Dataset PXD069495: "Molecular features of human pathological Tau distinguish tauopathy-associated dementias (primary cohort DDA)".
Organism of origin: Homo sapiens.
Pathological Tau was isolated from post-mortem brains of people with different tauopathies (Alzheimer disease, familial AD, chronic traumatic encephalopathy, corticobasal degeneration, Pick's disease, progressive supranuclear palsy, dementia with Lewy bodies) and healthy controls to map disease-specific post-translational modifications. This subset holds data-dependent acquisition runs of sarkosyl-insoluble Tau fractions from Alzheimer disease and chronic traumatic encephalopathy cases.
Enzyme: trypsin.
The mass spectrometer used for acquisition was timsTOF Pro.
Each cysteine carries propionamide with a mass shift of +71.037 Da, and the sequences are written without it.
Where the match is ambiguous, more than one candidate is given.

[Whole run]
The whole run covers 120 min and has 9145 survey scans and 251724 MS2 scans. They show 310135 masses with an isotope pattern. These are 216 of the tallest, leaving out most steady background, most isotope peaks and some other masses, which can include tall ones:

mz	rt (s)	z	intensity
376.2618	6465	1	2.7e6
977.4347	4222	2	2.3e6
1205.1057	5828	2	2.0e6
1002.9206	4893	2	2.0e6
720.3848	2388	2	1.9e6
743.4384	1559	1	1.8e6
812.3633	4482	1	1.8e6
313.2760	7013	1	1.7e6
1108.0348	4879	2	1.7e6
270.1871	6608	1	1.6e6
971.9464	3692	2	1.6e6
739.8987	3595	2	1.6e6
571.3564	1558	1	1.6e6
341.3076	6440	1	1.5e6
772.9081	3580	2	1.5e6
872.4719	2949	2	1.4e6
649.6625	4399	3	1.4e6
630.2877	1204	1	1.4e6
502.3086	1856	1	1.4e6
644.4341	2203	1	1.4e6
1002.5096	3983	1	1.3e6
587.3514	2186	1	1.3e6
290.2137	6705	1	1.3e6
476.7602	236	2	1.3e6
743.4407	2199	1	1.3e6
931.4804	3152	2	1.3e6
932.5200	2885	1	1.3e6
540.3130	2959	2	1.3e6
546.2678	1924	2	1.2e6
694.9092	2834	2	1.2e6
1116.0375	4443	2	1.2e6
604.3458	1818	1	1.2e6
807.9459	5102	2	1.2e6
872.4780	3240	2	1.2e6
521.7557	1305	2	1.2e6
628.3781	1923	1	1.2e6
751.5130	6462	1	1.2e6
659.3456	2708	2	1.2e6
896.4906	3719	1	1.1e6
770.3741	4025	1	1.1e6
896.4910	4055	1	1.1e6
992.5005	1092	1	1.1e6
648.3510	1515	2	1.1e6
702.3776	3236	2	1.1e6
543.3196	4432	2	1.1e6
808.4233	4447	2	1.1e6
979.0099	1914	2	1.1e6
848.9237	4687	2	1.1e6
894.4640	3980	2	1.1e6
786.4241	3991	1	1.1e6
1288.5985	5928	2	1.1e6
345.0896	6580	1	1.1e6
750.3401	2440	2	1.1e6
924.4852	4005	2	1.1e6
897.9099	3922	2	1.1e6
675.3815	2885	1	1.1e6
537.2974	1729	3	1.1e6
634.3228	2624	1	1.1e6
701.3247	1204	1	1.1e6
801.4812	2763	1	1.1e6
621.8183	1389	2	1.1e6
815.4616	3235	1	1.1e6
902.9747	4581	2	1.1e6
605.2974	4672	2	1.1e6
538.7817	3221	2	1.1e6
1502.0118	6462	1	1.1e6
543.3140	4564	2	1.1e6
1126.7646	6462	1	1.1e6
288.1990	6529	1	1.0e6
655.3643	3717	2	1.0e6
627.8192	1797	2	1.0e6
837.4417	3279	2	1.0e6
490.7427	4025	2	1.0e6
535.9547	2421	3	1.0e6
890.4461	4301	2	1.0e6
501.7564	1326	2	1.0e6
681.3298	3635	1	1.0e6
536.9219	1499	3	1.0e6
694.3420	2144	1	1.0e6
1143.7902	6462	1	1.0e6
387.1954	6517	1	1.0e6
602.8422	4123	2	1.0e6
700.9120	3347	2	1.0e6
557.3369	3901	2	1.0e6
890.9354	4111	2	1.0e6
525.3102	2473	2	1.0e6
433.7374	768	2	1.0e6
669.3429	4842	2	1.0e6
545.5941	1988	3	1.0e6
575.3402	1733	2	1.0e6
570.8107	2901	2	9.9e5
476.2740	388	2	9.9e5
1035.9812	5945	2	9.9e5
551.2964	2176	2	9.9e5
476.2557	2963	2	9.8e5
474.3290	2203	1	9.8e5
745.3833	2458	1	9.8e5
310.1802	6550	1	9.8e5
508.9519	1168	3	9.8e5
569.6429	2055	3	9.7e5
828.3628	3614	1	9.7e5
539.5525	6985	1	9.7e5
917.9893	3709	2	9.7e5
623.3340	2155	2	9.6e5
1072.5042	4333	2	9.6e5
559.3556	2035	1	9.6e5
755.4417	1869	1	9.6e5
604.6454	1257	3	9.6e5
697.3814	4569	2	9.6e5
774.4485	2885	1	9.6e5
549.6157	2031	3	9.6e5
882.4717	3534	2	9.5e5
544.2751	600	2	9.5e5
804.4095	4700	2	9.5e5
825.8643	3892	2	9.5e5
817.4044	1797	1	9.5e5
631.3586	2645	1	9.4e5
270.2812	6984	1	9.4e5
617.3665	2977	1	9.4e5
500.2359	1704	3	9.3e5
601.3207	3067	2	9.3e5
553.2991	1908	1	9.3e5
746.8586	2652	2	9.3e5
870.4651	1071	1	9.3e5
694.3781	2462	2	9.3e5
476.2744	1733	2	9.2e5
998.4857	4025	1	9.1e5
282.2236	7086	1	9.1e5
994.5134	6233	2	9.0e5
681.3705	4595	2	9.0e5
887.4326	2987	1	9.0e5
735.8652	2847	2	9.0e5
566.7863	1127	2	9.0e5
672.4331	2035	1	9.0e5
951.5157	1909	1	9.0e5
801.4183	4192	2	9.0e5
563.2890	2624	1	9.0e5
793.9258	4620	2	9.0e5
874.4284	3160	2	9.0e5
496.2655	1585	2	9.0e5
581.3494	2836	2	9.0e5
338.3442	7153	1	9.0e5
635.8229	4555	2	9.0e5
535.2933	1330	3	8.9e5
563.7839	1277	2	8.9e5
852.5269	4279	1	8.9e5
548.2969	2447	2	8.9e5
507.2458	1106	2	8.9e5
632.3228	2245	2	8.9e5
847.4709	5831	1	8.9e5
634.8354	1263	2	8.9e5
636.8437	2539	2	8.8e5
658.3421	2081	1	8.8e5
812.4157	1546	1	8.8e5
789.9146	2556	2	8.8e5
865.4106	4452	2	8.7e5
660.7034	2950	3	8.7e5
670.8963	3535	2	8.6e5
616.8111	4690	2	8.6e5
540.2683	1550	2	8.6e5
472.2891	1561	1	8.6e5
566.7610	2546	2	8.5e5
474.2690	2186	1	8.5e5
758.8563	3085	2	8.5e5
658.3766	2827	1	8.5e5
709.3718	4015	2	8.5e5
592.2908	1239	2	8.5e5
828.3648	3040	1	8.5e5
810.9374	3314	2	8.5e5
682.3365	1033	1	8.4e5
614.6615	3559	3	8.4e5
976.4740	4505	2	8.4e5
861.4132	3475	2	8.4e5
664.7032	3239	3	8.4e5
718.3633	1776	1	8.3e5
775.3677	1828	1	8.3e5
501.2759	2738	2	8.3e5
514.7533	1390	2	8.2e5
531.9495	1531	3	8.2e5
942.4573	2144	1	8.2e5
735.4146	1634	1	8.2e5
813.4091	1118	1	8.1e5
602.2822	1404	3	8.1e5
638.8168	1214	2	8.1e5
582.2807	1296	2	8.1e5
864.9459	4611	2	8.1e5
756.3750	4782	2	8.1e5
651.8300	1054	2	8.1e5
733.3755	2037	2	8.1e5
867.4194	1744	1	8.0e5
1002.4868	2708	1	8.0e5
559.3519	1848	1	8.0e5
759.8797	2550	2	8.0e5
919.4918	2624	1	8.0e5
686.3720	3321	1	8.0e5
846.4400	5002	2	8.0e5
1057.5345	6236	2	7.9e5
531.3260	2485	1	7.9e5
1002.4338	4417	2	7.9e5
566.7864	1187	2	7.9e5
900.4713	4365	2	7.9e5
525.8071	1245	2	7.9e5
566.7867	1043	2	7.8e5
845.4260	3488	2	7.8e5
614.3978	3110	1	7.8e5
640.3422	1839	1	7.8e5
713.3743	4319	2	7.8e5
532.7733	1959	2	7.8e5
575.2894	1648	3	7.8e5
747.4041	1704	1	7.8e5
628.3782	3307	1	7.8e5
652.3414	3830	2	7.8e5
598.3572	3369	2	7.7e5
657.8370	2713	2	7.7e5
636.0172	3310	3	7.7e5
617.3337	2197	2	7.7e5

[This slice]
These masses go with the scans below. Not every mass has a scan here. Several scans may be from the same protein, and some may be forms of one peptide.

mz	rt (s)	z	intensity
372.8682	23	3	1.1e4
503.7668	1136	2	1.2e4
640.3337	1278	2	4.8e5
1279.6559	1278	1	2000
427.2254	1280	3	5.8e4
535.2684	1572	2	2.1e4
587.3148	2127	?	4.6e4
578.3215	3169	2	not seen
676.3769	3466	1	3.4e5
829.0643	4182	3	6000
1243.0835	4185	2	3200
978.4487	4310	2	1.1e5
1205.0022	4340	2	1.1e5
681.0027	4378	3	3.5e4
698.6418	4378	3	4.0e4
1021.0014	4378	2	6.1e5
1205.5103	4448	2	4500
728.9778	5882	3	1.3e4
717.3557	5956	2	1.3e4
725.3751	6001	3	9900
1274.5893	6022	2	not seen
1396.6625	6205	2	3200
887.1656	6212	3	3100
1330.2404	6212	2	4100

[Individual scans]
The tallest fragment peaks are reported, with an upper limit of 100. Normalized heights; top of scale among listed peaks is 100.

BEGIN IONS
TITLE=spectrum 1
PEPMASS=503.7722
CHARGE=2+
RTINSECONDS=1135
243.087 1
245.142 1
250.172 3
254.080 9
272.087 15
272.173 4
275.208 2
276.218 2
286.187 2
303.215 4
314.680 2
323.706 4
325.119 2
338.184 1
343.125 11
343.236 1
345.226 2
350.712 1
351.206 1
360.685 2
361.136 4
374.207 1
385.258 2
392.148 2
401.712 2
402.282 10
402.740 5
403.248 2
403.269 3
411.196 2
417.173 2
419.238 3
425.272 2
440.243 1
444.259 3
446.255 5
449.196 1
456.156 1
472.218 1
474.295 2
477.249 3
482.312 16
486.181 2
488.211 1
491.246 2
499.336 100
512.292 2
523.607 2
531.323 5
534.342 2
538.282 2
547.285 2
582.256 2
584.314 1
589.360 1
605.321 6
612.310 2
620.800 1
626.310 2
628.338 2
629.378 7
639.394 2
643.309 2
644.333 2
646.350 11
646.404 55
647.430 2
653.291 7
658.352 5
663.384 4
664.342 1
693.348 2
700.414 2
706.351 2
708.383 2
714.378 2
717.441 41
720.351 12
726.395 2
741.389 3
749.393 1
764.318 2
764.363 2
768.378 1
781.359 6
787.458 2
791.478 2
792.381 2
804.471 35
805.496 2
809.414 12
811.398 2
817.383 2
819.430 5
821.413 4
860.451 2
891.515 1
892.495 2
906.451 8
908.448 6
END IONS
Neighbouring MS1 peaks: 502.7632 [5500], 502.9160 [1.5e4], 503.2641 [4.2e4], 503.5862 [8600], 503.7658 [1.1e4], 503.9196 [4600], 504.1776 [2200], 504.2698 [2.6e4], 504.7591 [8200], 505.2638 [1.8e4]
Peak annotations:
| m/z | ion |
|---|---|
| 303.215 | y(2) |
| 402.282 | y(3) |
| 499.336 | y(4) |
| 250.172 | y(4)++ |
| 646.404 | y(5) |
| 323.706 | y(5)++ |
| 717.441 | y(6) |
| 804.471 | y(7) |
| 402.740 | y(7)++ |
| 446.255 | y(8)++ |
| 361.136 | b(4) |
| 286.187 | y(2)-NH3 |
| 385.258 | y(3)-NH3 |
| 482.312 | y(4)-NH3 |
| 629.378 | y(5)-NH3 |
| 700.414 | y(6)-NH3 |
| 350.712 | y(6)-NH3++ |
| 272.087 | b(3)-H2O |
| 343.125 | b(4)-H2O |
Sequence: DSSAFPVKR 0.99
From: DmX-like protein 2 (DMXL2, Q8TDJ6)

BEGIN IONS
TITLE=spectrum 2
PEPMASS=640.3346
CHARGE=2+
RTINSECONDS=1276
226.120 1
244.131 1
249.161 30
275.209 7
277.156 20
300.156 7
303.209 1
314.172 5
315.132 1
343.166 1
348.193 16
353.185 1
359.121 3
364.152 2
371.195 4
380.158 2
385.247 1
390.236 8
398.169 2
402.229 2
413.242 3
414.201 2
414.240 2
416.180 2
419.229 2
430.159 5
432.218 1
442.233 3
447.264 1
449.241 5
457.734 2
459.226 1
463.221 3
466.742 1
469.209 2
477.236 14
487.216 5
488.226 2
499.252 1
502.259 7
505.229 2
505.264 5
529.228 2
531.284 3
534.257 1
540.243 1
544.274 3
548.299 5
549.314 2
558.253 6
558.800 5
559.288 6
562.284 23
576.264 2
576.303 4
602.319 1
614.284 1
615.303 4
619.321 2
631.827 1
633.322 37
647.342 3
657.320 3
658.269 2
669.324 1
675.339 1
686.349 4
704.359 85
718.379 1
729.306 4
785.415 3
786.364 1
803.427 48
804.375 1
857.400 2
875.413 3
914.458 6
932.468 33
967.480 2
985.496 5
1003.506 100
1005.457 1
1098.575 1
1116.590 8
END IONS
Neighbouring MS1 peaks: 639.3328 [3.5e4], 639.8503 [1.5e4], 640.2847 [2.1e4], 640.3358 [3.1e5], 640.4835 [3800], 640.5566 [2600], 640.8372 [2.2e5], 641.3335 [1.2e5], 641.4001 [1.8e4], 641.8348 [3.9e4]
Peak annotations:
| m/z | ion |
|---|---|
| 275.209 | y(2) |
| 390.236 | y(3) |
| 505.264 | y(4) |
| 562.284 | y(5) |
| 633.322 | y(6) |
| 704.359 | y(7) |
| 803.427 | y(8) |
| 932.468 | y(9) |
| 466.742 | y(9)++ |
| 1003.506 | y(10) |
| 502.259 | y(10)++ |
| 1116.590 | y(11) |
| 558.800 | y(11)++ |
| 277.156 | b(2) |
| 348.193 | b(3) |
| 477.236 | b(4) |
| 576.303 | b(5) |
| 647.342 | b(6) |
| 718.379 | b(7) |
| 1005.457 | b(10) |
| 544.274 | y(5)-H2O |
| 686.349 | y(7)-H2O |
| 785.415 | y(8)-H2O |
| 914.458 | y(9)-H2O |
| 457.734 | y(9)-H2O++ |
| 985.496 | y(10)-H2O |
| 1098.575 | y(11)-H2O |
| 459.226 | b(4)-H2O |
| 249.161 | a(2) |
| 449.241 | a(4) |
| 631.827 | prec-NH3++ |
| 244.131 | internal-DK |
| 300.156 | internal-AEV |
| 314.172 | internal-LAE |
| 315.132 | internal-AAGD |
| 359.121 | internal-AGDD |
| 371.195 | internal-AEVA |
| 413.242 | internal-LAEV |
| 416.180 | internal-GDDK |
Sequence: YLAEVAAGDDKK 0.99
From: 14-3-3 protein zeta/delta (YWHAZ, P63104)

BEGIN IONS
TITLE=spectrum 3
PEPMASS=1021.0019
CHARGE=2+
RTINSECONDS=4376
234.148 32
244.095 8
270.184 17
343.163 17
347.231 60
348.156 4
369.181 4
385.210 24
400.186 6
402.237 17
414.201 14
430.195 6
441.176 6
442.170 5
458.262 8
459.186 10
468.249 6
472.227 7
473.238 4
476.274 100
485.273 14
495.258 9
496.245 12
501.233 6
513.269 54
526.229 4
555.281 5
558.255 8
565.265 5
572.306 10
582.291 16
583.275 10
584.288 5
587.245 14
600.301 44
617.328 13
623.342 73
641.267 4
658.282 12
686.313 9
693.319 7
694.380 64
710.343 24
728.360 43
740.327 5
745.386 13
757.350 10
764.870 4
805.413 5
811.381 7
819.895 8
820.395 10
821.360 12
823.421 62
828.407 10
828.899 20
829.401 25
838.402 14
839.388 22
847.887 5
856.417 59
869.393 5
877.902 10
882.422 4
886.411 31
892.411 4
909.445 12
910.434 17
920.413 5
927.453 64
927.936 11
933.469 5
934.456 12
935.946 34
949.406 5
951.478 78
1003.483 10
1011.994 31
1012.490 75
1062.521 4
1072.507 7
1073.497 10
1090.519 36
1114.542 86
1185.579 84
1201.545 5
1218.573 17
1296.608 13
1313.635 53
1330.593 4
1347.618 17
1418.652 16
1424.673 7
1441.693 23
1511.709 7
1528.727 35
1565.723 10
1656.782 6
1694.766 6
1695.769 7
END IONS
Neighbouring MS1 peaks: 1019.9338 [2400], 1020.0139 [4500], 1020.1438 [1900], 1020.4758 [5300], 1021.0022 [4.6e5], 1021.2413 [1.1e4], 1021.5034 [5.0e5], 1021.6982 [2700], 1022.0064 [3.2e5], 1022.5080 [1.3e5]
Peak annotations:
| m/z | ion |
|---|---|
| 234.148 | y(2) |
| 347.231 | y(3) |
| 476.274 | y(4) |
| 623.342 | y(5) |
| 694.380 | y(6) |
| 823.421 | y(7) |
| 951.478 | y(8) |
| 1114.542 | y(9) |
| 1185.579 | y(10) |
| 1313.635 | y(11) |
| 1441.693 | y(12) |
| 1528.727 | y(13) |
| 764.870 | y(13)++ |
| 1656.782 | y(14) |
| 828.899 | y(14)++ |
| 886.411 | y(15)++ |
| 935.946 | y(16)++ |
| 270.184 | b(3) |
| 385.210 | b(4) |
| 513.269 | b(5) |
| 600.301 | b(6) |
| 728.360 | b(7) |
| 856.417 | b(8) |
| 927.453 | b(9) |
| 1090.519 | b(10) |
| 1218.573 | b(11) |
| 1347.618 | b(12) |
| 1418.652 | b(13) |
| 1565.723 | b(14) |
| 1694.766 | b(15) |
| 458.262 | y(4)-H2O |
| 805.413 | y(7)-H2O |
| 933.469 | y(8)-H2O |
| 934.456 | y(8)-NH3 |
| 584.288 | y(10)-H2O++ |
| 1296.608 | y(11)-NH3 |
| 1424.673 | y(12)-NH3 |
| 1511.709 | y(13)-NH3 |
| 819.895 | y(14)-H2O++ |
| 820.395 | y(14)-NH3++ |
| 877.902 | y(15)-NH3++ |
| 495.258 | b(5)-H2O |
| 496.245 | b(5)-NH3 |
| 582.291 | b(6)-H2O |
| 583.275 | b(6)-NH3 |
| 710.343 | b(7)-H2O |
| 838.402 | b(8)-H2O |
| 839.388 | b(8)-NH3 |
| 909.445 | b(9)-H2O |
| 910.434 | b(9)-NH3 |
| 1072.507 | b(10)-H2O |
| 1073.497 | b(10)-NH3 |
| 1201.545 | b(11)-NH3 |
| 1330.593 | b(12)-NH3 |
| 485.273 | a(5) |
| 572.306 | a(6) |
| 1062.521 | a(10) |
| 1011.994 | prec-H2O++ |
| 1012.490 | prec-NH3++ |
| 244.095 | internal-DQ |
| 343.163 | internal-VDQ |
| 348.156 | internal-EAF |
| 430.195 | internal-VDQS |
| 459.186 | internal-DQSQ |
| 829.401 | y(14)++ iso1 |
| 1695.769 | b(15) iso1 |
Sequence: GIVDQSQQAYQEAFEISK 0.99
From: 14-3-3 protein zeta/delta (YWHAZ, P63104)

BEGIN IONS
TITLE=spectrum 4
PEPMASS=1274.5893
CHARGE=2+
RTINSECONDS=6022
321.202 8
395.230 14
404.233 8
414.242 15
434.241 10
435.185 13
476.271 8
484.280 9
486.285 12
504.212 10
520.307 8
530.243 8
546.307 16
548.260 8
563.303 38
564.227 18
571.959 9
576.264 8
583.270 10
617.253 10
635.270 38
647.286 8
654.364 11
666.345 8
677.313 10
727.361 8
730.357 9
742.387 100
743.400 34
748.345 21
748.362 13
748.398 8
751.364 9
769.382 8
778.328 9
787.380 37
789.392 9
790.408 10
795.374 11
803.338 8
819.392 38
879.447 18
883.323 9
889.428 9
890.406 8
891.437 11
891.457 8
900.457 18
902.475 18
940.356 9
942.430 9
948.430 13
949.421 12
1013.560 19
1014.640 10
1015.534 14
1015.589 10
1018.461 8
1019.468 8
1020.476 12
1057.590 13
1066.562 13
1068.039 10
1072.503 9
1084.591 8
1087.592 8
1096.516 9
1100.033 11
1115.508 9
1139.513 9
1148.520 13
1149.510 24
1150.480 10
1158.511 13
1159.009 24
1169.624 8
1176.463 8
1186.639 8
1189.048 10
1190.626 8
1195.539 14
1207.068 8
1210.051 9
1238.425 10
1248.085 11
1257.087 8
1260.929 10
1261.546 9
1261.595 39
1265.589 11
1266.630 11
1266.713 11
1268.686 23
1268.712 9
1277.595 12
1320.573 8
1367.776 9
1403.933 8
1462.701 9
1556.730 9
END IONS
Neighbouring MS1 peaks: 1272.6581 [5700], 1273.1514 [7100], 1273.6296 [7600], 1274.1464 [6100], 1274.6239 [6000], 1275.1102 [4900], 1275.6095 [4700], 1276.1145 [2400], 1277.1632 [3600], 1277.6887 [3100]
Peak annotations:
| m/z | ion |
|---|---|
| 563.303 | y(5) |
| 942.430 | y(8) |
| 1158.511 | y(10) |
| 435.185 | b(4) |
| 564.227 | b(5) |
| 635.270 | b(6) |
| 748.345 | b(7) |
| 819.392 | b(8) |
| 948.430 | b(9) |
| 1277.595 | b(12) |
| 795.374 | y(7)-H2O |
| 617.253 | b(6)-H2O |
| 1149.510 | b(21)-H2O++ |
| 1265.589 | prec-H2O++ |
Sequence: TAFDEAIAELDTLSEESYKDSTL 0.90
From: 14-3-3 protein zeta/delta (YWHAZ, P63104)

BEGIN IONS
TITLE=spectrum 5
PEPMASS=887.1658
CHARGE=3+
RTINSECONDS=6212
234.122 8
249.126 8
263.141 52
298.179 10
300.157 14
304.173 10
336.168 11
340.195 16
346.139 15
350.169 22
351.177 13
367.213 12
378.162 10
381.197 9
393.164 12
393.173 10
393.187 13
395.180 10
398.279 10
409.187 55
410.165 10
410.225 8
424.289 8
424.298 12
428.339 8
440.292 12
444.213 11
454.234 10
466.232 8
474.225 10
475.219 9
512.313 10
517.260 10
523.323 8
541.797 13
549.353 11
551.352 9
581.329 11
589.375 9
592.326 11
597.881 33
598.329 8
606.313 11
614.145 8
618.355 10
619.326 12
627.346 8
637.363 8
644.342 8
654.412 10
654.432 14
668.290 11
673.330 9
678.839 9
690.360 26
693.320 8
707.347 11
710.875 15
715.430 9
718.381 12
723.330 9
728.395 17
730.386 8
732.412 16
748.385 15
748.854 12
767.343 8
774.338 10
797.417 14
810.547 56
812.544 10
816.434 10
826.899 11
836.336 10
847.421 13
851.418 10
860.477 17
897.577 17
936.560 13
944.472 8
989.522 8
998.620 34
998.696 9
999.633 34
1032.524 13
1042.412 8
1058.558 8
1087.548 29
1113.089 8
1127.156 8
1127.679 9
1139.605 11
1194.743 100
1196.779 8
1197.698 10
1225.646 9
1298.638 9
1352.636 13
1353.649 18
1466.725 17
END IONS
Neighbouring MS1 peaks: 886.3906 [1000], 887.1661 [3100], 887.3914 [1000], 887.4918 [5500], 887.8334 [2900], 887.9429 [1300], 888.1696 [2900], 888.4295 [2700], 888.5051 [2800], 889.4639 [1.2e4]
Peak annotations:
| m/z | ion |
|---|---|
| 810.547 | y(8) |
| 897.577 | y(9) |
| 998.620 | y(10) |
| 549.353 | y(11)++ |
| 1194.743 | y(12) |
| 597.881 | y(12)++ |
| 654.412 | y(13)++ |
| 409.187 | b(3) |
| 619.326 | b(5) |
| 690.360 | b(6) |
| 860.477 | b(8) |
| 989.522 | b(9) |
| 1352.636 | b(12) |
| 440.292 | y(9)-H2O++ |
| 673.330 | b(6)-NH3 |
| 234.122 | a(2) |
| 381.197 | a(3) |
| 298.179 | internal-PVT |
| 300.157 | internal-GLE |
| 551.352 | internal-PLGIAV |
| 581.329 | internal-PIAGLE |
| 1353.649 | b(12) iso1 |
Sequence: NFFPIAGLEFSELPVTSPLGIAVIK 0.90
From: DmX-like protein 2 (DMXL2, Q8TDJ6)

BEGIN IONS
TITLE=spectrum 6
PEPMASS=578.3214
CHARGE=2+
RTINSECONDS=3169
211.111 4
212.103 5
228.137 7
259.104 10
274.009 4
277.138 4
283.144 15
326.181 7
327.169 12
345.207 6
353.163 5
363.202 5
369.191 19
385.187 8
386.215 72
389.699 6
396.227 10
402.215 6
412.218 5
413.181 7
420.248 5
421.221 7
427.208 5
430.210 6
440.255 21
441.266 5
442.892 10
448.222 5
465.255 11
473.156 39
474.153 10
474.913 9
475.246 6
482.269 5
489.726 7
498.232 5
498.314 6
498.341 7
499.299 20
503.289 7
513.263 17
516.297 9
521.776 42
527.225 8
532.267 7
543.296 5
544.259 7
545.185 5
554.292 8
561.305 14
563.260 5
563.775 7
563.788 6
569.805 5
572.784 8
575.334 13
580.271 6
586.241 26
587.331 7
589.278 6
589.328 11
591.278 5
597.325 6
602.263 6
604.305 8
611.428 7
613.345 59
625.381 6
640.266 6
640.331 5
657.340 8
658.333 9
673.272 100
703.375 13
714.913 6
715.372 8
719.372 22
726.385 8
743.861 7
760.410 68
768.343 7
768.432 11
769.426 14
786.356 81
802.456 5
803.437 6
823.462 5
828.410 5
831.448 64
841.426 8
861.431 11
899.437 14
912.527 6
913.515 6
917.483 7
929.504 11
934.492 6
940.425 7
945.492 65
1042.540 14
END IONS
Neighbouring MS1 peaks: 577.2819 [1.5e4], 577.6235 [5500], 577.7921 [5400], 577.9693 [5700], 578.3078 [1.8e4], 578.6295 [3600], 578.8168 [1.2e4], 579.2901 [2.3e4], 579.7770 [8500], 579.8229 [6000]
Peak annotations:
| m/z | ion |
|---|---|
| 386.215 | y(3) |
| 499.299 | y(4) |
| 613.345 | y(5) |
| 760.410 | y(6) |
| 831.448 | y(7) |
| 945.492 | y(8) |
| 1042.540 | y(9) |
| 521.776 | y(9)++ |
| 396.227 | b(4) |
| 543.296 | b(5) |
| 657.340 | b(6) |
| 369.191 | y(3)-NH3 |
| 482.269 | y(4)-NH3 |
| 513.263 | y(9)-NH3++ |
| 569.805 | prec-NH3++ |
| 430.210 | internal-PNAF |
Sequence: LPNAFNIPNR 0.99
From: DmX-like protein 2 (DMXL2, Q8TDJ6)

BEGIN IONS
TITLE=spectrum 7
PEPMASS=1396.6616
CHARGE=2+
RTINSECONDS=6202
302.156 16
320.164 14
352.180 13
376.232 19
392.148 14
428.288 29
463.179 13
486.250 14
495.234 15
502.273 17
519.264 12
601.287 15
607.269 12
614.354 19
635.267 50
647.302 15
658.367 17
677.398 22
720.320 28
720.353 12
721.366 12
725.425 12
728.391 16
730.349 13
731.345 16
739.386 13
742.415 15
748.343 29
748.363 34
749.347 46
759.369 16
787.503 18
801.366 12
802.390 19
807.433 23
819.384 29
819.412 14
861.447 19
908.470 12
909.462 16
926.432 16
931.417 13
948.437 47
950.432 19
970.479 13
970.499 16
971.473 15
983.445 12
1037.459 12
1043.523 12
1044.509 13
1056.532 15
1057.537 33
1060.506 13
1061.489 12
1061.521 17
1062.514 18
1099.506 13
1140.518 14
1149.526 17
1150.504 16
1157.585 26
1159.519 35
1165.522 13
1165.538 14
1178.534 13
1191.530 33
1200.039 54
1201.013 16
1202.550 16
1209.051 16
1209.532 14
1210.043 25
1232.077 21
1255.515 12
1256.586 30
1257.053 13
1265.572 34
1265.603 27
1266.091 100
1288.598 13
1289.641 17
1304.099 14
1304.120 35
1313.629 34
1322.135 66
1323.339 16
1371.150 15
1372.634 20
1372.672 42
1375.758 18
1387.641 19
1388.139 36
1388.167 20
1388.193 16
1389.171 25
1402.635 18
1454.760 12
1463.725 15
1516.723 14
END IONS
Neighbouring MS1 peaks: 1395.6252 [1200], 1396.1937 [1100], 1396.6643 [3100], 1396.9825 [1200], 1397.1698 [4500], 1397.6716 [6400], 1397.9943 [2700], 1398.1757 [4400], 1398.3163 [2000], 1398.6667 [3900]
Against scan 4, the neutral mass is about 244.14 Da heavier. The peaks in common include that scan's b(6), b(7), b(8) and b(9). Shifted by that mass: that scan's y(5) to 807.433 (y(7) here), y(10) to 1402.635 (y(12) here).
Peak annotations:
| m/z | ion |
|---|---|
| 376.232 | y(3) |
| 807.433 | y(7) |
| 970.499 | y(8) |
| 1057.537 | y(9) |
| 1402.635 | y(12) |
| 320.164 | b(3) |
| 635.267 | b(6) |
| 748.343 | b(7) |
| 819.384 | b(8) |
| 948.437 | b(9) |
| 1061.521 | b(10) |
| 1209.051 | b(22)++ |
| 1265.603 | b(23)++ |
| 1322.135 | b(24)++ |
| 749.347 | y(13)-H2O++ |
| 302.156 | b(3)-H2O |
| 730.349 | b(7)-H2O |
| 801.366 | b(8)-H2O |
| 1043.523 | b(10)-H2O |
| 1372.672 | b(13)-H2O |
| 1149.526 | b(21)-H2O++ |
| 1200.039 | b(22)-H2O++ |
| 1256.586 | b(23)-H2O++ |
| 1313.629 | b(24)-NH3++ |
| 1387.641 | prec-H2O++ |
| 1388.139 | prec-NH3++ |
| 392.148 | internal-FDE |
Sequence: TAFDEAIAELDTLSEESYKDSTLIM 0.99
From: 14-3-3 protein zeta/delta (YWHAZ, P63104)

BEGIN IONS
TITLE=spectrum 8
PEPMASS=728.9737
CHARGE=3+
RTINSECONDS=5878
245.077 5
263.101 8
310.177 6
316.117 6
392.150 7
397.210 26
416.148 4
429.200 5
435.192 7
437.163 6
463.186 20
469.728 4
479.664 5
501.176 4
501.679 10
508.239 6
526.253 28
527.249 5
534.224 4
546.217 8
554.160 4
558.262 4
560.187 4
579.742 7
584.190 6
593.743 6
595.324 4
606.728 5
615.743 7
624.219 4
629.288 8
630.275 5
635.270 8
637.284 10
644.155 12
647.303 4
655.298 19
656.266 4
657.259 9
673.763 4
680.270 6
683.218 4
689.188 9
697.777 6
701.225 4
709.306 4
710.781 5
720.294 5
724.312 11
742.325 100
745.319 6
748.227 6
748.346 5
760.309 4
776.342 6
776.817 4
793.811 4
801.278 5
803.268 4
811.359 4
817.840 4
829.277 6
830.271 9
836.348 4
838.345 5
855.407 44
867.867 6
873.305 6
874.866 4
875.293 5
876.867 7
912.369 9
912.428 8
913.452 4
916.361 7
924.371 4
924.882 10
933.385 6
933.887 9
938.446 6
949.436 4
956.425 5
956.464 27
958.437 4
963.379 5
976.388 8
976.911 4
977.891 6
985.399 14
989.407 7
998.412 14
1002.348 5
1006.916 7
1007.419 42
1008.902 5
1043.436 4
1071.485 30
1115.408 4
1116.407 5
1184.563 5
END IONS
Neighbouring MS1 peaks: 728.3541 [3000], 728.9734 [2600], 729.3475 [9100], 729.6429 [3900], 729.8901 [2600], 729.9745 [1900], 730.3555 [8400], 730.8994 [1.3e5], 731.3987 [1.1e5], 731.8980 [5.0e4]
Compared with scan 4, the neutral mass is about 363.26 Da lighter. Shared peaks include that scan's b(4), b(6) and b(7).
Peak annotations:
| m/z | ion |
|---|---|
| 310.177 | y(2) |
| 397.210 | y(3) |
| 526.253 | y(4) |
| 655.298 | y(5) |
| 742.325 | y(6) |
| 855.407 | y(7) |
| 956.464 | y(8) |
| 1071.485 | y(9) |
| 1184.563 | y(10) |
| 811.359 | y(14)++ |
| 933.385 | y(16)++ |
| 1006.916 | y(17)++ |
| 435.192 | b(4) |
| 635.270 | b(6) |
| 748.346 | b(7) |
| 508.239 | y(4)-H2O |
| 637.284 | y(5)-H2O |
| 724.312 | y(6)-H2O |
| 938.446 | y(8)-H2O |
| 469.728 | y(8)-H2O++ |
| 527.249 | y(9)-H2O++ |
| 710.781 | y(12)-NH3++ |
| 924.371 | y(16)-H2O++ |
| 924.882 | y(16)-NH3++ |
| 998.412 | y(17)-NH3++ |
| 546.217 | b(5)-H2O |
| 245.077 | internal-DE |
| 263.101 | internal-FD |
| 316.117 | internal-DEA |
| 392.150 | internal-FDE |
| 429.200 | internal-DEAI |
| 463.186 | internal-AFDE |
| 933.887 | y(16)++ iso1 |
Sequence: TAFDEAIAELDTLSEESYK with an iron(III) ion in place of three protons (+52.911 Da) (unlocalised) 0.90
From: 14-3-3 protein zeta/delta (YWHAZ, P63104)

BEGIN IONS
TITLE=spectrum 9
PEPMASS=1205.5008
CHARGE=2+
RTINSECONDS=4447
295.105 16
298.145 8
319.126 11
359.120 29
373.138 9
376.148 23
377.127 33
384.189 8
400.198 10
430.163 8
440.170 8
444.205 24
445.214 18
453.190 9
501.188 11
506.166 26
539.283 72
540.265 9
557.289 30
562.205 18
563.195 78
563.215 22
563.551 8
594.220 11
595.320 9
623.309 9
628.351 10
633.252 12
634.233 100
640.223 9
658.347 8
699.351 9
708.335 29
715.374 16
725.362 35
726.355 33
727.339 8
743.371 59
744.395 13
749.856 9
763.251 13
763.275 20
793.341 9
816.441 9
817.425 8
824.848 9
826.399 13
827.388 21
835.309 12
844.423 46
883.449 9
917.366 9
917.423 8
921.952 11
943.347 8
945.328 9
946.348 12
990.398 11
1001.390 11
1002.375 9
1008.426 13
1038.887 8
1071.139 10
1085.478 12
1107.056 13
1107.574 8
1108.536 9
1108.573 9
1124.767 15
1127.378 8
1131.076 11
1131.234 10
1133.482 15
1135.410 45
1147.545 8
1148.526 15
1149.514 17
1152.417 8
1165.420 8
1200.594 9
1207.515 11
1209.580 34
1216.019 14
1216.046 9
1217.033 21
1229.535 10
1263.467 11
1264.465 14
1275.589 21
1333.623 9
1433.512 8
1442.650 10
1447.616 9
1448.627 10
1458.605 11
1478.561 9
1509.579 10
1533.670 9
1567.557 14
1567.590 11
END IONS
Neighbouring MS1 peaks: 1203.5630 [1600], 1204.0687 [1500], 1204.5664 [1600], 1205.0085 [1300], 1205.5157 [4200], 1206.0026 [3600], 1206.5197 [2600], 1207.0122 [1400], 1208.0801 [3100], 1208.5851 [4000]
Peak annotations:
| m/z | ion |
|---|---|
| 377.127 | y(4) |
| 506.166 | y(5) |
| 563.195 | y(6) |
| 634.233 | y(7) |
| 763.275 | y(8) |
| 1135.410 | y(12) |
| 1263.467 | y(13) |
| 444.205 | b(4) |
| 557.289 | b(5) |
| 743.371 | b(6) |
| 844.423 | b(7) |
| 1147.545 | b(10) |
| 1275.589 | b(11) |
| 1447.616 | b(13) |
| 359.120 | y(4)-H2O |
| 945.328 | y(10)-H2O |
| 539.283 | b(5)-H2O |
| 540.265 | b(5)-NH3 |
| 725.362 | b(6)-H2O |
| 726.355 | b(6)-NH3 |
| 826.399 | b(7)-H2O |
| 827.388 | b(7)-NH3 |
| 715.374 | a(6) |
| 373.138 | internal-GDEA |
| 1264.465 | y(13) iso1 |
| 1448.627 | b(13) iso1 |
Sequence: DNLTLWTSDTQGDEAEAGEGGEN[Deamidated] 0.90
From: 14-3-3 protein zeta/delta (YWHAZ, P63104)

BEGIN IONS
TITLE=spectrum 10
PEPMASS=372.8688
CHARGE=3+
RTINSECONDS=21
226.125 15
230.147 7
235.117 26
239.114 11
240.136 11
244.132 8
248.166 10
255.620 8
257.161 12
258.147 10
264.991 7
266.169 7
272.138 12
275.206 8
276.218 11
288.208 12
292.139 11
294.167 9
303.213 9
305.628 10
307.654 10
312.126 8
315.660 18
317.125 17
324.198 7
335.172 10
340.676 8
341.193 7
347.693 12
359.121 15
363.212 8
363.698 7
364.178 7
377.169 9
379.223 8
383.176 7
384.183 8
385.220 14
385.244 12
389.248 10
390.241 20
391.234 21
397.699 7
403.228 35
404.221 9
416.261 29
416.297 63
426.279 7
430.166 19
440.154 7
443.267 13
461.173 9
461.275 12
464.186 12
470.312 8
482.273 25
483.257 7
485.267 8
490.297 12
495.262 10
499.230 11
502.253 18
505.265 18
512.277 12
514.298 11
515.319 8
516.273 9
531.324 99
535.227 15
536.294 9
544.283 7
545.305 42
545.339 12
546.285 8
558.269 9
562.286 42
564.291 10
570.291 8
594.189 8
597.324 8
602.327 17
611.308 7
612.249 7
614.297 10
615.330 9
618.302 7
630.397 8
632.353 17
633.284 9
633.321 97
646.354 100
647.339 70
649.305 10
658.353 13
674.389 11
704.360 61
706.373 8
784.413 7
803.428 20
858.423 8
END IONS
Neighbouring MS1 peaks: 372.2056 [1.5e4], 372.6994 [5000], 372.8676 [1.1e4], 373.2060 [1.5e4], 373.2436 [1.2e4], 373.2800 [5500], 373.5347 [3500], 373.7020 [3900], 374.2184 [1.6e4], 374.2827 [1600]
Against scan 2, the neutral mass is about 163.07 Da lighter. Shared peaks include scan 2's y(2), y(3), y(4), y(5), y(6), y(7), y(8) and y(10)++.
Peak annotations:
| m/z | ion |
|---|---|
| 275.206 | y(2) |
| 390.241 | y(3) |
| 505.265 | y(4) |
| 562.286 | y(5) |
| 633.321 | y(6) |
| 704.360 | y(7) |
| 803.428 | y(8) |
| 502.253 | y(10)++ |
| 335.172 | y(10)+++ |
| 244.132 | y(4)-H2O++ |
| 544.283 | y(5)-H2O |
Sequence: LAEVAAGDDKK 0.99
From: 14-3-3 protein zeta/delta (YWHAZ, P63104)

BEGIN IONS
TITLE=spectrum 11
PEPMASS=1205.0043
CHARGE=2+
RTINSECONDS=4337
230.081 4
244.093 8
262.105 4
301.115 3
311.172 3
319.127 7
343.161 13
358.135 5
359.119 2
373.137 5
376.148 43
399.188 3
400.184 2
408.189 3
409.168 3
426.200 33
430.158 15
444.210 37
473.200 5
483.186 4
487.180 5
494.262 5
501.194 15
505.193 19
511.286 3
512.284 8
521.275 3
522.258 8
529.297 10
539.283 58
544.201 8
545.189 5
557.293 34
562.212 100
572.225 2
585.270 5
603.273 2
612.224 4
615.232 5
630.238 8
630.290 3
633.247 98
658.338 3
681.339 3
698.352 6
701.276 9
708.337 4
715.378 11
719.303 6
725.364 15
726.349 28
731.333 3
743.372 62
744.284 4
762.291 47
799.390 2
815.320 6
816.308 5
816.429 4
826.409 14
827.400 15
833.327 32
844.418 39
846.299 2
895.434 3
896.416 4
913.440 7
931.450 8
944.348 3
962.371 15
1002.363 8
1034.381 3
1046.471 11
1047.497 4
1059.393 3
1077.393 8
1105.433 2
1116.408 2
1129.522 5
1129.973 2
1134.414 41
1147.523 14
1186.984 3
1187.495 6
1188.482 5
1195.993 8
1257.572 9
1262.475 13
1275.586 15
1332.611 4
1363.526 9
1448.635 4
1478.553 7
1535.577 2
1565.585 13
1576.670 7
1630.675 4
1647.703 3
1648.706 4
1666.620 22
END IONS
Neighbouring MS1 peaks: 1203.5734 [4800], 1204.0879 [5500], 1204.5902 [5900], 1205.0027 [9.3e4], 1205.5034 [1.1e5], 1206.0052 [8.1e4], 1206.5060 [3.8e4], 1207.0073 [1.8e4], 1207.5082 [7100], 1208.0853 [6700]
Compared with scan 9, this peptide measures about 0.99 Da lighter. The peaks in common include scan 9's b(4), b(5), b(6), b(7), b(10) and b(11). Shifted by that mass: that scan's y(6) to 562.212, y(7) to 633.247, y(8) to 762.291, y(12) to 1134.414, y(13) to 1262.475.
Peak annotations:
| m/z | ion |
|---|---|
| 262.105 | y(2) |
| 319.127 | y(3) |
| 376.148 | y(4) |
| 505.193 | y(5) |
| 562.212 | y(6) |
| 633.247 | y(7) |
| 762.291 | y(8) |
| 833.327 | y(9) |
| 962.371 | y(10) |
| 1077.393 | y(11) |
| 1134.414 | y(12) |
| 1262.475 | y(13) |
| 1363.526 | y(14) |
| 1478.553 | y(15) |
| 1565.585 | y(16) |
| 1666.620 | y(17) |
| 230.081 | b(2) |
| 343.161 | b(3) |
| 444.210 | b(4) |
| 557.293 | b(5) |
| 743.372 | b(6) |
| 844.418 | b(7) |
| 931.450 | b(8) |
| 1046.471 | b(9) |
| 1147.523 | b(10) |
| 1275.586 | b(11) |
| 1332.611 | b(12) |
| 1576.670 | b(14) |
| 1647.703 | b(15) |
| 244.093 | y(2)-H2O |
| 301.115 | y(3)-H2O |
| 358.135 | y(4)-H2O |
| 359.119 | y(4)-NH3 |
| 487.180 | y(5)-H2O |
| 544.201 | y(6)-H2O |
| 545.189 | y(6)-NH3 |
| 615.232 | y(7)-H2O |
| 744.284 | y(8)-H2O |
| 815.320 | y(9)-H2O |
| 816.308 | y(9)-NH3 |
| 944.348 | y(10)-H2O |
| 1059.393 | y(11)-H2O |
| 1116.408 | y(12)-H2O |
| 426.200 | b(4)-H2O |
| 539.283 | b(5)-H2O |
| 725.364 | b(6)-H2O |
| 726.349 | b(6)-NH3 |
| 826.409 | b(7)-H2O |
| 827.400 | b(7)-NH3 |
| 913.440 | b(8)-H2O |
| 1129.522 | b(10)-H2O |
| 1257.572 | b(11)-H2O |
| 1630.675 | b(15)-NH3 |
| 529.297 | a(5) |
| 715.378 | a(6) |
| 816.429 | a(7) |
| 1195.993 | prec-H2O++ |
| 373.137 | internal-GDEA |
| 430.158 | internal-QGDE |
| 1648.706 | b(15) iso1 |
Sequence: DNLTLWTSDTQGDEAEAGEGGEN 0.99
From: 14-3-3 protein zeta/delta (YWHAZ, P63104)

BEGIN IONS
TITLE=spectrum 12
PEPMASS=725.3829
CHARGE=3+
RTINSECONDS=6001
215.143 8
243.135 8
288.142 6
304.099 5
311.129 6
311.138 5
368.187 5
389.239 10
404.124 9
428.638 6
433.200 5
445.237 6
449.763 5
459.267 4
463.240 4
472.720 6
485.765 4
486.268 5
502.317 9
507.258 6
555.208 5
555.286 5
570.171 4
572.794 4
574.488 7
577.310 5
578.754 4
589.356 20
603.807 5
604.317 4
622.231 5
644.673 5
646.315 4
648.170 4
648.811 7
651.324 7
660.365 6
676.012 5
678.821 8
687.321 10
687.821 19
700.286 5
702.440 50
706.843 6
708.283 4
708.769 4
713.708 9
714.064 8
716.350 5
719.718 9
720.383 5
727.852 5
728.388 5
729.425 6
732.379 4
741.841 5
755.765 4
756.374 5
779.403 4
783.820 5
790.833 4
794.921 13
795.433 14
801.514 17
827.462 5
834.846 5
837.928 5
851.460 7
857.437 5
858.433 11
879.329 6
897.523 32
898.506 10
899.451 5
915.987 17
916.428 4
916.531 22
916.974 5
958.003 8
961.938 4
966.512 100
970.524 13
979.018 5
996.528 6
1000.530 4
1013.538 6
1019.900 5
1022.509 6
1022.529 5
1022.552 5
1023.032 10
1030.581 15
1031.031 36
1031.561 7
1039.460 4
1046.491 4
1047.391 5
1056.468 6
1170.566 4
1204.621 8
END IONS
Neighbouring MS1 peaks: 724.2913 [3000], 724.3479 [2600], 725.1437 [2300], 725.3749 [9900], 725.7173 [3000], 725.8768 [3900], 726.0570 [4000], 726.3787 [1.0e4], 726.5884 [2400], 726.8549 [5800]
Peak annotations:
| m/z | ion |
|---|---|
| 389.239 | y(3) |
| 502.317 | y(4) |
| 589.356 | y(5) |
| 702.440 | y(6) |
| 801.514 | y(7) |
| 916.531 | y(8) |
| 1030.581 | y(9) |
| 1204.621 | y(10) |
| 794.921 | y(13)++ |
| 851.460 | y(14)++ |
| 915.987 | y(15)++ |
| 966.512 | y(16)++ |
| 644.673 | y(16)+++ |
| 1031.031 | y(17)++ |
| 243.135 | b(2) |
| 857.437 | b(7) |
| 970.524 | b(8) |
| 485.765 | b(8)++ |
| 572.794 | b(9)++ |
| 687.321 | b(11)++ |
| 449.763 | y(8)-H2O++ |
| 1013.538 | y(9)-NH3 |
| 958.003 | y(16)-NH3++ |
| 1022.509 | y(17)-NH3++ |
| 727.852 | b(12)-H2O++ |
| 215.143 | a(2) |
| 719.718 | prec-NH3+++ |
| 404.124 | internal-CND |
| 486.268 | b(8)++ iso1 |
Sequence: IETELRDICNDVLSLLEK 0.99
From: 14-3-3 protein zeta/delta (YWHAZ, P63104)

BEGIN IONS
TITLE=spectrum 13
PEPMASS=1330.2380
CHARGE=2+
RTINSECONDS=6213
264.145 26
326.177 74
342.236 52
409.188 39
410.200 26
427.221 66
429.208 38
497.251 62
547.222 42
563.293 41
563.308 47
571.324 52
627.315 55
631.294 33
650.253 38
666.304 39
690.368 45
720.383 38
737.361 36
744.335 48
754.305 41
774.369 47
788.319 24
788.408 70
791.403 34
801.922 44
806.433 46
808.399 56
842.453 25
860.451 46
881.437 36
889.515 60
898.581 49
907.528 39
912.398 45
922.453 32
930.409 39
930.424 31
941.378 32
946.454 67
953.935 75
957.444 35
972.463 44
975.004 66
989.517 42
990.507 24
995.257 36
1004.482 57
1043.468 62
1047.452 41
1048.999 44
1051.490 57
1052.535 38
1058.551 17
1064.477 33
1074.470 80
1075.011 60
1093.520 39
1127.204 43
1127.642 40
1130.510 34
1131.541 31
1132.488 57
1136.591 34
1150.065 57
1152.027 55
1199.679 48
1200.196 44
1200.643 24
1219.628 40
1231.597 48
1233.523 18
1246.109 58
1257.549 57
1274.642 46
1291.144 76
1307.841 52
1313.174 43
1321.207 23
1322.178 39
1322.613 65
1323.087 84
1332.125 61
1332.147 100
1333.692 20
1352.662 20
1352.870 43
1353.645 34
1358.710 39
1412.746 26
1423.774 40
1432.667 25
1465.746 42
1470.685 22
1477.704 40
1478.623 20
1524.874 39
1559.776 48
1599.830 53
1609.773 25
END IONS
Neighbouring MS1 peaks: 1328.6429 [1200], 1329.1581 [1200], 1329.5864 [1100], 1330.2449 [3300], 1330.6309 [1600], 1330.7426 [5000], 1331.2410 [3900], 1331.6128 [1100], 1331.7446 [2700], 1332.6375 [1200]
Same neutral mass as scan 5, at another charge and at about the same time. Shared peaks include that scan's b(3), b(6), b(9) and b(12).
Peak annotations:
| m/z | ion |
|---|---|
| 1307.841 | y(13) |
| 1199.679 | y(23)++ |
| 409.188 | b(3) |
| 690.368 | b(6) |
| 989.517 | b(9) |
| 1136.591 | b(10) |
| 1352.662 | b(12) |
| 1465.746 | b(13) |
| 342.236 | y(3)-NH3 |
| 842.453 | b(8)-H2O |
Sequence: NFFPIAGLEFSELPVTSPLGIAVIK 0.90
From: DmX-like protein 2 (DMXL2, Q8TDJ6)

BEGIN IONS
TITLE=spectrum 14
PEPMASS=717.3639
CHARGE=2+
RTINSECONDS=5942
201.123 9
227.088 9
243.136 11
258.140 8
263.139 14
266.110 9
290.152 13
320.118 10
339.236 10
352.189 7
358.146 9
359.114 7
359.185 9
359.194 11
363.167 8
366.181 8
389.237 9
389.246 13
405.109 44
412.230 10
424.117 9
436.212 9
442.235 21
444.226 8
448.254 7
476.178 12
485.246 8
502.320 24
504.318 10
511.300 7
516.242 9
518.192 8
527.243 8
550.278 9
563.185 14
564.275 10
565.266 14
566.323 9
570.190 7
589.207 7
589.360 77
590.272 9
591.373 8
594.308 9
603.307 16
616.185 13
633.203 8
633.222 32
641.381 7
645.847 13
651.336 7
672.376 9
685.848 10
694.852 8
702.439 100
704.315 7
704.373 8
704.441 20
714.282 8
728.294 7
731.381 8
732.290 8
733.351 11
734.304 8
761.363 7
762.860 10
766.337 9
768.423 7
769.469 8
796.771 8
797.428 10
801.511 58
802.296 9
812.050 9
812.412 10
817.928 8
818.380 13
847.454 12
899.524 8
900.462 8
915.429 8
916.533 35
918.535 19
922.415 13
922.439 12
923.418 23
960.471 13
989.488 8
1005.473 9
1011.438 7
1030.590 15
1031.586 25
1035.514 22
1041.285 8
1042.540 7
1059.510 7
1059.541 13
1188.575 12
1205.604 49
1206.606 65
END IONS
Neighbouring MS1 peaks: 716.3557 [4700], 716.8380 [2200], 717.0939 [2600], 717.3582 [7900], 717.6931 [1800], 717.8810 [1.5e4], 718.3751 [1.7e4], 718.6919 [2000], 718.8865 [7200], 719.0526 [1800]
Relative to scan 12, this peptide measures about 740.41 Da lighter. Shared peaks include that scan's y(3), y(4), y(5), y(6), y(7) and y(8).
Peak annotations:
| m/z | ion |
|---|---|
| 389.237 | y(3) |
| 502.320 | y(4) |
| 589.360 | y(5) |
| 702.439 | y(6) |
| 801.511 | y(7) |
| 916.533 | y(8) |
| 1205.604 | y(10) |
| 603.307 | y(10)++ |
| 518.192 | b(4) |
| 633.222 | b(5) |
| 732.290 | b(6) |
| 258.140 | y(2)-H2O |
| 899.524 | y(8)-NH3 |
| 1188.575 | y(10)-NH3 |
| 594.308 | y(10)-H2O++ |
| 651.336 | y(11)-NH3++ |
| 616.185 | b(5)-NH3 |
| 714.282 | b(6)-H2O |
| 201.123 | a(2) |
| 405.109 | internal-CN[Deamidated]D |
| 1206.606 | y(10) iso1 |
Sequence: DICN[Deamidated]DVLSLLEK 0.99
From: 14-3-3 protein zeta/delta (YWHAZ, P63104)

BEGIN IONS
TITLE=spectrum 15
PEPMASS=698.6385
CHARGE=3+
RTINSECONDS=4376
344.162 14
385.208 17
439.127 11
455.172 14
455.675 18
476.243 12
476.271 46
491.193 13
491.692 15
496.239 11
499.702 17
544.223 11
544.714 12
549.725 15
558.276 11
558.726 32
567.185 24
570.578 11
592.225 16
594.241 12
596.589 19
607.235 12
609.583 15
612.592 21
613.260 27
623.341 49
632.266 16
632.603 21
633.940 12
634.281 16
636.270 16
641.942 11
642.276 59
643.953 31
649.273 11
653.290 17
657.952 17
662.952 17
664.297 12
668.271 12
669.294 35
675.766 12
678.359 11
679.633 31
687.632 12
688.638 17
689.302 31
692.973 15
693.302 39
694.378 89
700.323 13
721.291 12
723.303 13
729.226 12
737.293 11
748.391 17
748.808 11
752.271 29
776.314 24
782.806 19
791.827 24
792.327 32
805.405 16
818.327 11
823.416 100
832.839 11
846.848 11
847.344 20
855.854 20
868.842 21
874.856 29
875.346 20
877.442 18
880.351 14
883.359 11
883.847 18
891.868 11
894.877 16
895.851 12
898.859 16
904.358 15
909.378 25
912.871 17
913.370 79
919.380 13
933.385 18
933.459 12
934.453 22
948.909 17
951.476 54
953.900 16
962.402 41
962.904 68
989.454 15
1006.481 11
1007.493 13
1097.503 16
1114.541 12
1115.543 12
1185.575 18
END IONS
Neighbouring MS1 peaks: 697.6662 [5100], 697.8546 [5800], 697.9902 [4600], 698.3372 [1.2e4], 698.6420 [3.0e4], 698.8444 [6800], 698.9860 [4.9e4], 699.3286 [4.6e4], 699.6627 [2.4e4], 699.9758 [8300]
Against scan 3, the neutral mass is about 52.90 Da heavier. Shared peaks include that scan's y(4), y(5), y(6), y(7), y(8), y(9) and y(10). Moved by the same mass, divided by the ion's charge: scan 3's y(15)++ to 912.871, y(16)++ to 962.402.
Peak annotations:
| m/z | ion |
|---|---|
| 476.271 | y(4) |
| 623.341 | y(5) |
| 694.378 | y(6) |
| 823.416 | y(7) |
| 951.476 | y(8) |
| 476.243 | y(8)++ |
| 1114.541 | y(9) |
| 1185.575 | y(10) |
| 912.871 | y(15)++ |
| 962.402 | y(16)++ |
| 679.633 | y(17)+++ |
| 805.405 | y(7)-H2O |
| 933.459 | y(8)-H2O |
| 934.453 | y(8)-NH3 |
| 1097.503 | y(9)-NH3 |
| 904.358 | y(15)-NH3++ |
| 962.904 | y(16)++ iso1 |
| 1115.543 | y(9) iso1 |
Sequence: GIVDQSQQAYQEAFEISK with an iron(III) ion in place of three protons (+52.911 Da) (unlocalised) 0.90
From: 14-3-3 protein zeta/delta (YWHAZ, P63104)

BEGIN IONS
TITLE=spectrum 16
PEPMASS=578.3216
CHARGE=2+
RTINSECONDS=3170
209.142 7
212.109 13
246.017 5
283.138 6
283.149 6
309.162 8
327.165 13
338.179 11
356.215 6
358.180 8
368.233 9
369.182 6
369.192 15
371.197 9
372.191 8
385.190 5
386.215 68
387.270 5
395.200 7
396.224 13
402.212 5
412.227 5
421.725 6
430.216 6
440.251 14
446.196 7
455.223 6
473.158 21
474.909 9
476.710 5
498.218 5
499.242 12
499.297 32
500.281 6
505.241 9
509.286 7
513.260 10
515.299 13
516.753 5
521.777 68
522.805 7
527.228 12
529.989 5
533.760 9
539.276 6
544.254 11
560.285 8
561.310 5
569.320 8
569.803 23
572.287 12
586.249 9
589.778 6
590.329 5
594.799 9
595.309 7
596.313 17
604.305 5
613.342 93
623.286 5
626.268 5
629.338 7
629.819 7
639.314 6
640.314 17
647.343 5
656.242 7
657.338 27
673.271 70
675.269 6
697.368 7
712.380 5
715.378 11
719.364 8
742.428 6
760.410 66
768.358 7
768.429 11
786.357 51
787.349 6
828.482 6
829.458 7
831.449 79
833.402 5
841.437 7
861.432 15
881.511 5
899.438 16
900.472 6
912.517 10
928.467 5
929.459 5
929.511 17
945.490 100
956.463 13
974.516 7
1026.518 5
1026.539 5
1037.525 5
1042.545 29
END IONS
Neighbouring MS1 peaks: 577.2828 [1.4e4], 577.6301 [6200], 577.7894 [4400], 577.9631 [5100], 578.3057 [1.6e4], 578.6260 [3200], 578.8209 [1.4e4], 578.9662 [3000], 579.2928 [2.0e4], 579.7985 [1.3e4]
The same precursor as scan 6 and at about the same time. Recurring here: that scan's y(3), y(4), y(5), y(6), y(7), y(8), y(9) and y(9)++.
Peak annotations:
| m/z | ion |
|---|---|
| 386.215 | y(3) |
| 499.297 | y(4) |
| 613.342 | y(5) |
| 760.410 | y(6) |
| 831.449 | y(7) |
| 945.490 | y(8) |
| 1042.545 | y(9) |
| 521.777 | y(9)++ |
| 396.224 | b(4) |
| 657.338 | b(6) |
| 369.192 | y(3)-NH3 |
| 596.313 | y(5)-NH3 |
| 372.191 | y(6)-NH3++ |
| 928.467 | y(8)-NH3 |
| 513.260 | y(9)-NH3++ |
| 640.314 | b(6)-NH3 |
| 629.338 | a(6) |
| 569.803 | prec-NH3++ |
| 544.254 | internal-PNAFN |
Sequence: LPNAFNIPNR 0.99
From: DmX-like protein 2 (DMXL2, Q8TDJ6)

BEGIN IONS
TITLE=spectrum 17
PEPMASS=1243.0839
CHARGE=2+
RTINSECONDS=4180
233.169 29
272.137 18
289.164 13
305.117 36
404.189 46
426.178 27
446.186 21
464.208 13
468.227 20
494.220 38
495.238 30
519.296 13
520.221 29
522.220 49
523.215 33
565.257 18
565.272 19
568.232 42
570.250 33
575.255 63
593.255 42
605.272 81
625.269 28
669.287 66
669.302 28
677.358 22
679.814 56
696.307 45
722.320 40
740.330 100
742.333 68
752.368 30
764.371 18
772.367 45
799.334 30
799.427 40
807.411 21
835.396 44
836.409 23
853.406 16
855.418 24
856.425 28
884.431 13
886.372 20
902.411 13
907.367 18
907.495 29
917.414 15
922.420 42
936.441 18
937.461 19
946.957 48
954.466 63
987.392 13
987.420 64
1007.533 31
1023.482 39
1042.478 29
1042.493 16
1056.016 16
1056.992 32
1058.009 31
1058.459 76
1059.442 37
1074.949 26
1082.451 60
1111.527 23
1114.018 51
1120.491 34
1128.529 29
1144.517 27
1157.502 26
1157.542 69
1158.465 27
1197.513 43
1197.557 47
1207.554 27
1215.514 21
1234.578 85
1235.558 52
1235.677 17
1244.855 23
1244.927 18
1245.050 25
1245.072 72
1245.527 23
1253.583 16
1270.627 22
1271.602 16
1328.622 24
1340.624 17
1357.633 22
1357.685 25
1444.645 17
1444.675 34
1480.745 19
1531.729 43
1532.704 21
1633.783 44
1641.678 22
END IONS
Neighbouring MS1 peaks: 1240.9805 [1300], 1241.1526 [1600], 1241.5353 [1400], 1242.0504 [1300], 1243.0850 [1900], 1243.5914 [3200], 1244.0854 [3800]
Peak annotations:
| m/z | ion |
|---|---|
| 289.164 | y(2) |
| 404.189 | y(3) |
| 605.272 | y(5) |
| 742.333 | y(6) |
| 799.334 | y(7) |
| 886.372 | y(8) |
| 987.420 | y(9) |
| 1058.459 | y(10) |
| 1157.542 | y(11) |
| 1270.627 | y(12) |
| 1357.633 | y(13) |
| 1444.675 | y(14) |
| 1531.729 | y(15) |
| 946.957 | y(18)++ |
| 1056.016 | y(20)++ |
| 1207.554 | y(23)++ |
| 522.220 | b(5) |
| 593.255 | b(6) |
| 740.330 | b(7) |
| 853.406 | b(8) |
| 954.466 | b(9) |
| 1128.529 | b(11) |
| 1328.622 | b(13) |
| 272.137 | y(2)-NH3 |
| 1253.583 | y(12)-NH3 |
| 1340.624 | y(13)-NH3 |
| 575.255 | b(6)-H2O |
| 722.320 | b(7)-H2O |
| 835.396 | b(8)-H2O |
| 936.441 | b(9)-H2O |
| 1023.482 | b(10)-H2O |
| 1197.557 | b(12)-H2O |
| 1480.745 | b(15)-H2O |
| 1234.578 | prec-NH3++ |
Sequence: ATSDFAFITSSSLVATSGHSNDNR 0.99
From: DmX-like protein 2 (DMXL2, Q8TDJ6)

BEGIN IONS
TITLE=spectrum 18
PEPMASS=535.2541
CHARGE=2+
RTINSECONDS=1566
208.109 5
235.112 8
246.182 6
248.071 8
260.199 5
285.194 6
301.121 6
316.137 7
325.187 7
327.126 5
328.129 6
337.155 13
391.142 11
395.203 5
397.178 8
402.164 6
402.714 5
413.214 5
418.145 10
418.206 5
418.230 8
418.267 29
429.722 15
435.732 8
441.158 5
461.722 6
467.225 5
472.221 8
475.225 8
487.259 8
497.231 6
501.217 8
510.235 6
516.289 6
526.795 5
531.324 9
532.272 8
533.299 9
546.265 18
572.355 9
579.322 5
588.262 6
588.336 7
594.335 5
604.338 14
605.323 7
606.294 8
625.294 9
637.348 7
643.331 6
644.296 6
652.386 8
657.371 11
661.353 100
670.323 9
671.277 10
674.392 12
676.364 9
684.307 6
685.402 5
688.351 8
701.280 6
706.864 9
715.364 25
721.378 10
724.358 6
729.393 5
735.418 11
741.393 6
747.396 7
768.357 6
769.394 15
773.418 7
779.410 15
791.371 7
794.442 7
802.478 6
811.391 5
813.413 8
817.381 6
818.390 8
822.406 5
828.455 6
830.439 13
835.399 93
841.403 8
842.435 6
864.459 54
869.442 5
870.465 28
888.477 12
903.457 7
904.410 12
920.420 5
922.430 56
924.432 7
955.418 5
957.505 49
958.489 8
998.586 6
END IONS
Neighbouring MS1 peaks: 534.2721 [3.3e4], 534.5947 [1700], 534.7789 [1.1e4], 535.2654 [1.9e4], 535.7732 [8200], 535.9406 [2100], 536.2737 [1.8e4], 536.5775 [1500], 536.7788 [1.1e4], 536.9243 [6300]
Peak annotations:
| m/z | ion |
|---|---|
| 260.199 | y(2) |
| 418.267 | y(4) |
| 533.299 | y(5) |
| 604.338 | y(6) |
| 661.353 | y(7) |
| 835.399 | y(8) |
| 418.206 | y(8)++ |
| 922.430 | y(9) |
| 461.722 | y(9)++ |
| 235.112 | b(2) |
| 643.331 | y(7)-H2O |
| 817.381 | y(8)-H2O |
| 818.390 | y(8)-NH3 |
| 904.410 | y(9)-H2O |
| 391.142 | b(3)-H2O |
| 418.145 | internal-CGAD |
Sequence: FSCGADGTLK 0.99
From: DmX-like protein 2 (DMXL2, Q8TDJ6)

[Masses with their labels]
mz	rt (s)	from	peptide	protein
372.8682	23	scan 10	LAEVAAGDDKK	YWHAZ
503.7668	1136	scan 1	DSSAFPVKR	DMXL2
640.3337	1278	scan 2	YLAEVAAGDDKK	YWHAZ
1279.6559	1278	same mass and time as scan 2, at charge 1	YLAEVAAGDDKK	YWHAZ
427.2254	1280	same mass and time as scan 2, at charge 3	YLAEVAAGDDKK	YWHAZ
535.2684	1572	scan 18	FSCGADGTLK	DMXL2
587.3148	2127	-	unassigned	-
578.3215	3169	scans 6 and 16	LPNAFNIPNR	DMXL2
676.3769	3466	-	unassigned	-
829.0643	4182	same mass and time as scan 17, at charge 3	ATSDFAFITSSSLVATSGHSNDNR	DMXL2
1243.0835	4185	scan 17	ATSDFAFITSSSLVATSGHSNDNR	DMXL2
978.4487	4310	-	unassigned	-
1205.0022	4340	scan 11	DNLTLWTSDTQGDEAEAGEGGEN	YWHAZ
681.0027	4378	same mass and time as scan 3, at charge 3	GIVDQSQQAYQEAFEISK	YWHAZ
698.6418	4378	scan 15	GIVDQSQQAYQEAFEISK + an iron(III) ion in place of three protons (+52.911 Da) (site open)	YWHAZ
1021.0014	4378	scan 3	GIVDQSQQAYQEAFEISK	YWHAZ
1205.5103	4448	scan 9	DNLTLWTSDTQGDEAEAGEGGEN[Deamidated]	YWHAZ
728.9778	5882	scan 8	TAFDEAIAELDTLSEESYK with an iron(III) ion in place of three protons (+52.911 Da); the site is not settled	YWHAZ
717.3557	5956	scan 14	DICN[Deamidated]DVLSLLEK	YWHAZ
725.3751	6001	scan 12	IETELRDICNDVLSLLEK	YWHAZ
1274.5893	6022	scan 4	TAFDEAIAELDTLSEESYKDSTL	YWHAZ
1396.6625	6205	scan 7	TAFDEAIAELDTLSEESYKDSTLIM	YWHAZ
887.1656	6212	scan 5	NFFPIAGLEFSELPVTSPLGIAVIK	DMXL2
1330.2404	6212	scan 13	NFFPIAGLEFSELPVTSPLGIAVIK	DMXL2

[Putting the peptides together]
- Scans 1, 5, 6, 13, 16, 17 and 18: 5 peptides of DmX-like protein 2 (DMXL2, Q8TDJ6). These scans cover residues 2524-2548, 2605-2613, 2854-2877, 3009-3018 and 3022-3031 of its 3036 residues.
- Scans 2, 3, 4, 7, 8, 9, 10, 11, 12, 14 and 15: 9 peptides of 14-3-3 protein zeta/delta (YWHAZ, P63104). These scans cover residues 86-103, 128-157, 194-218 and 223-245 of its 245 residues.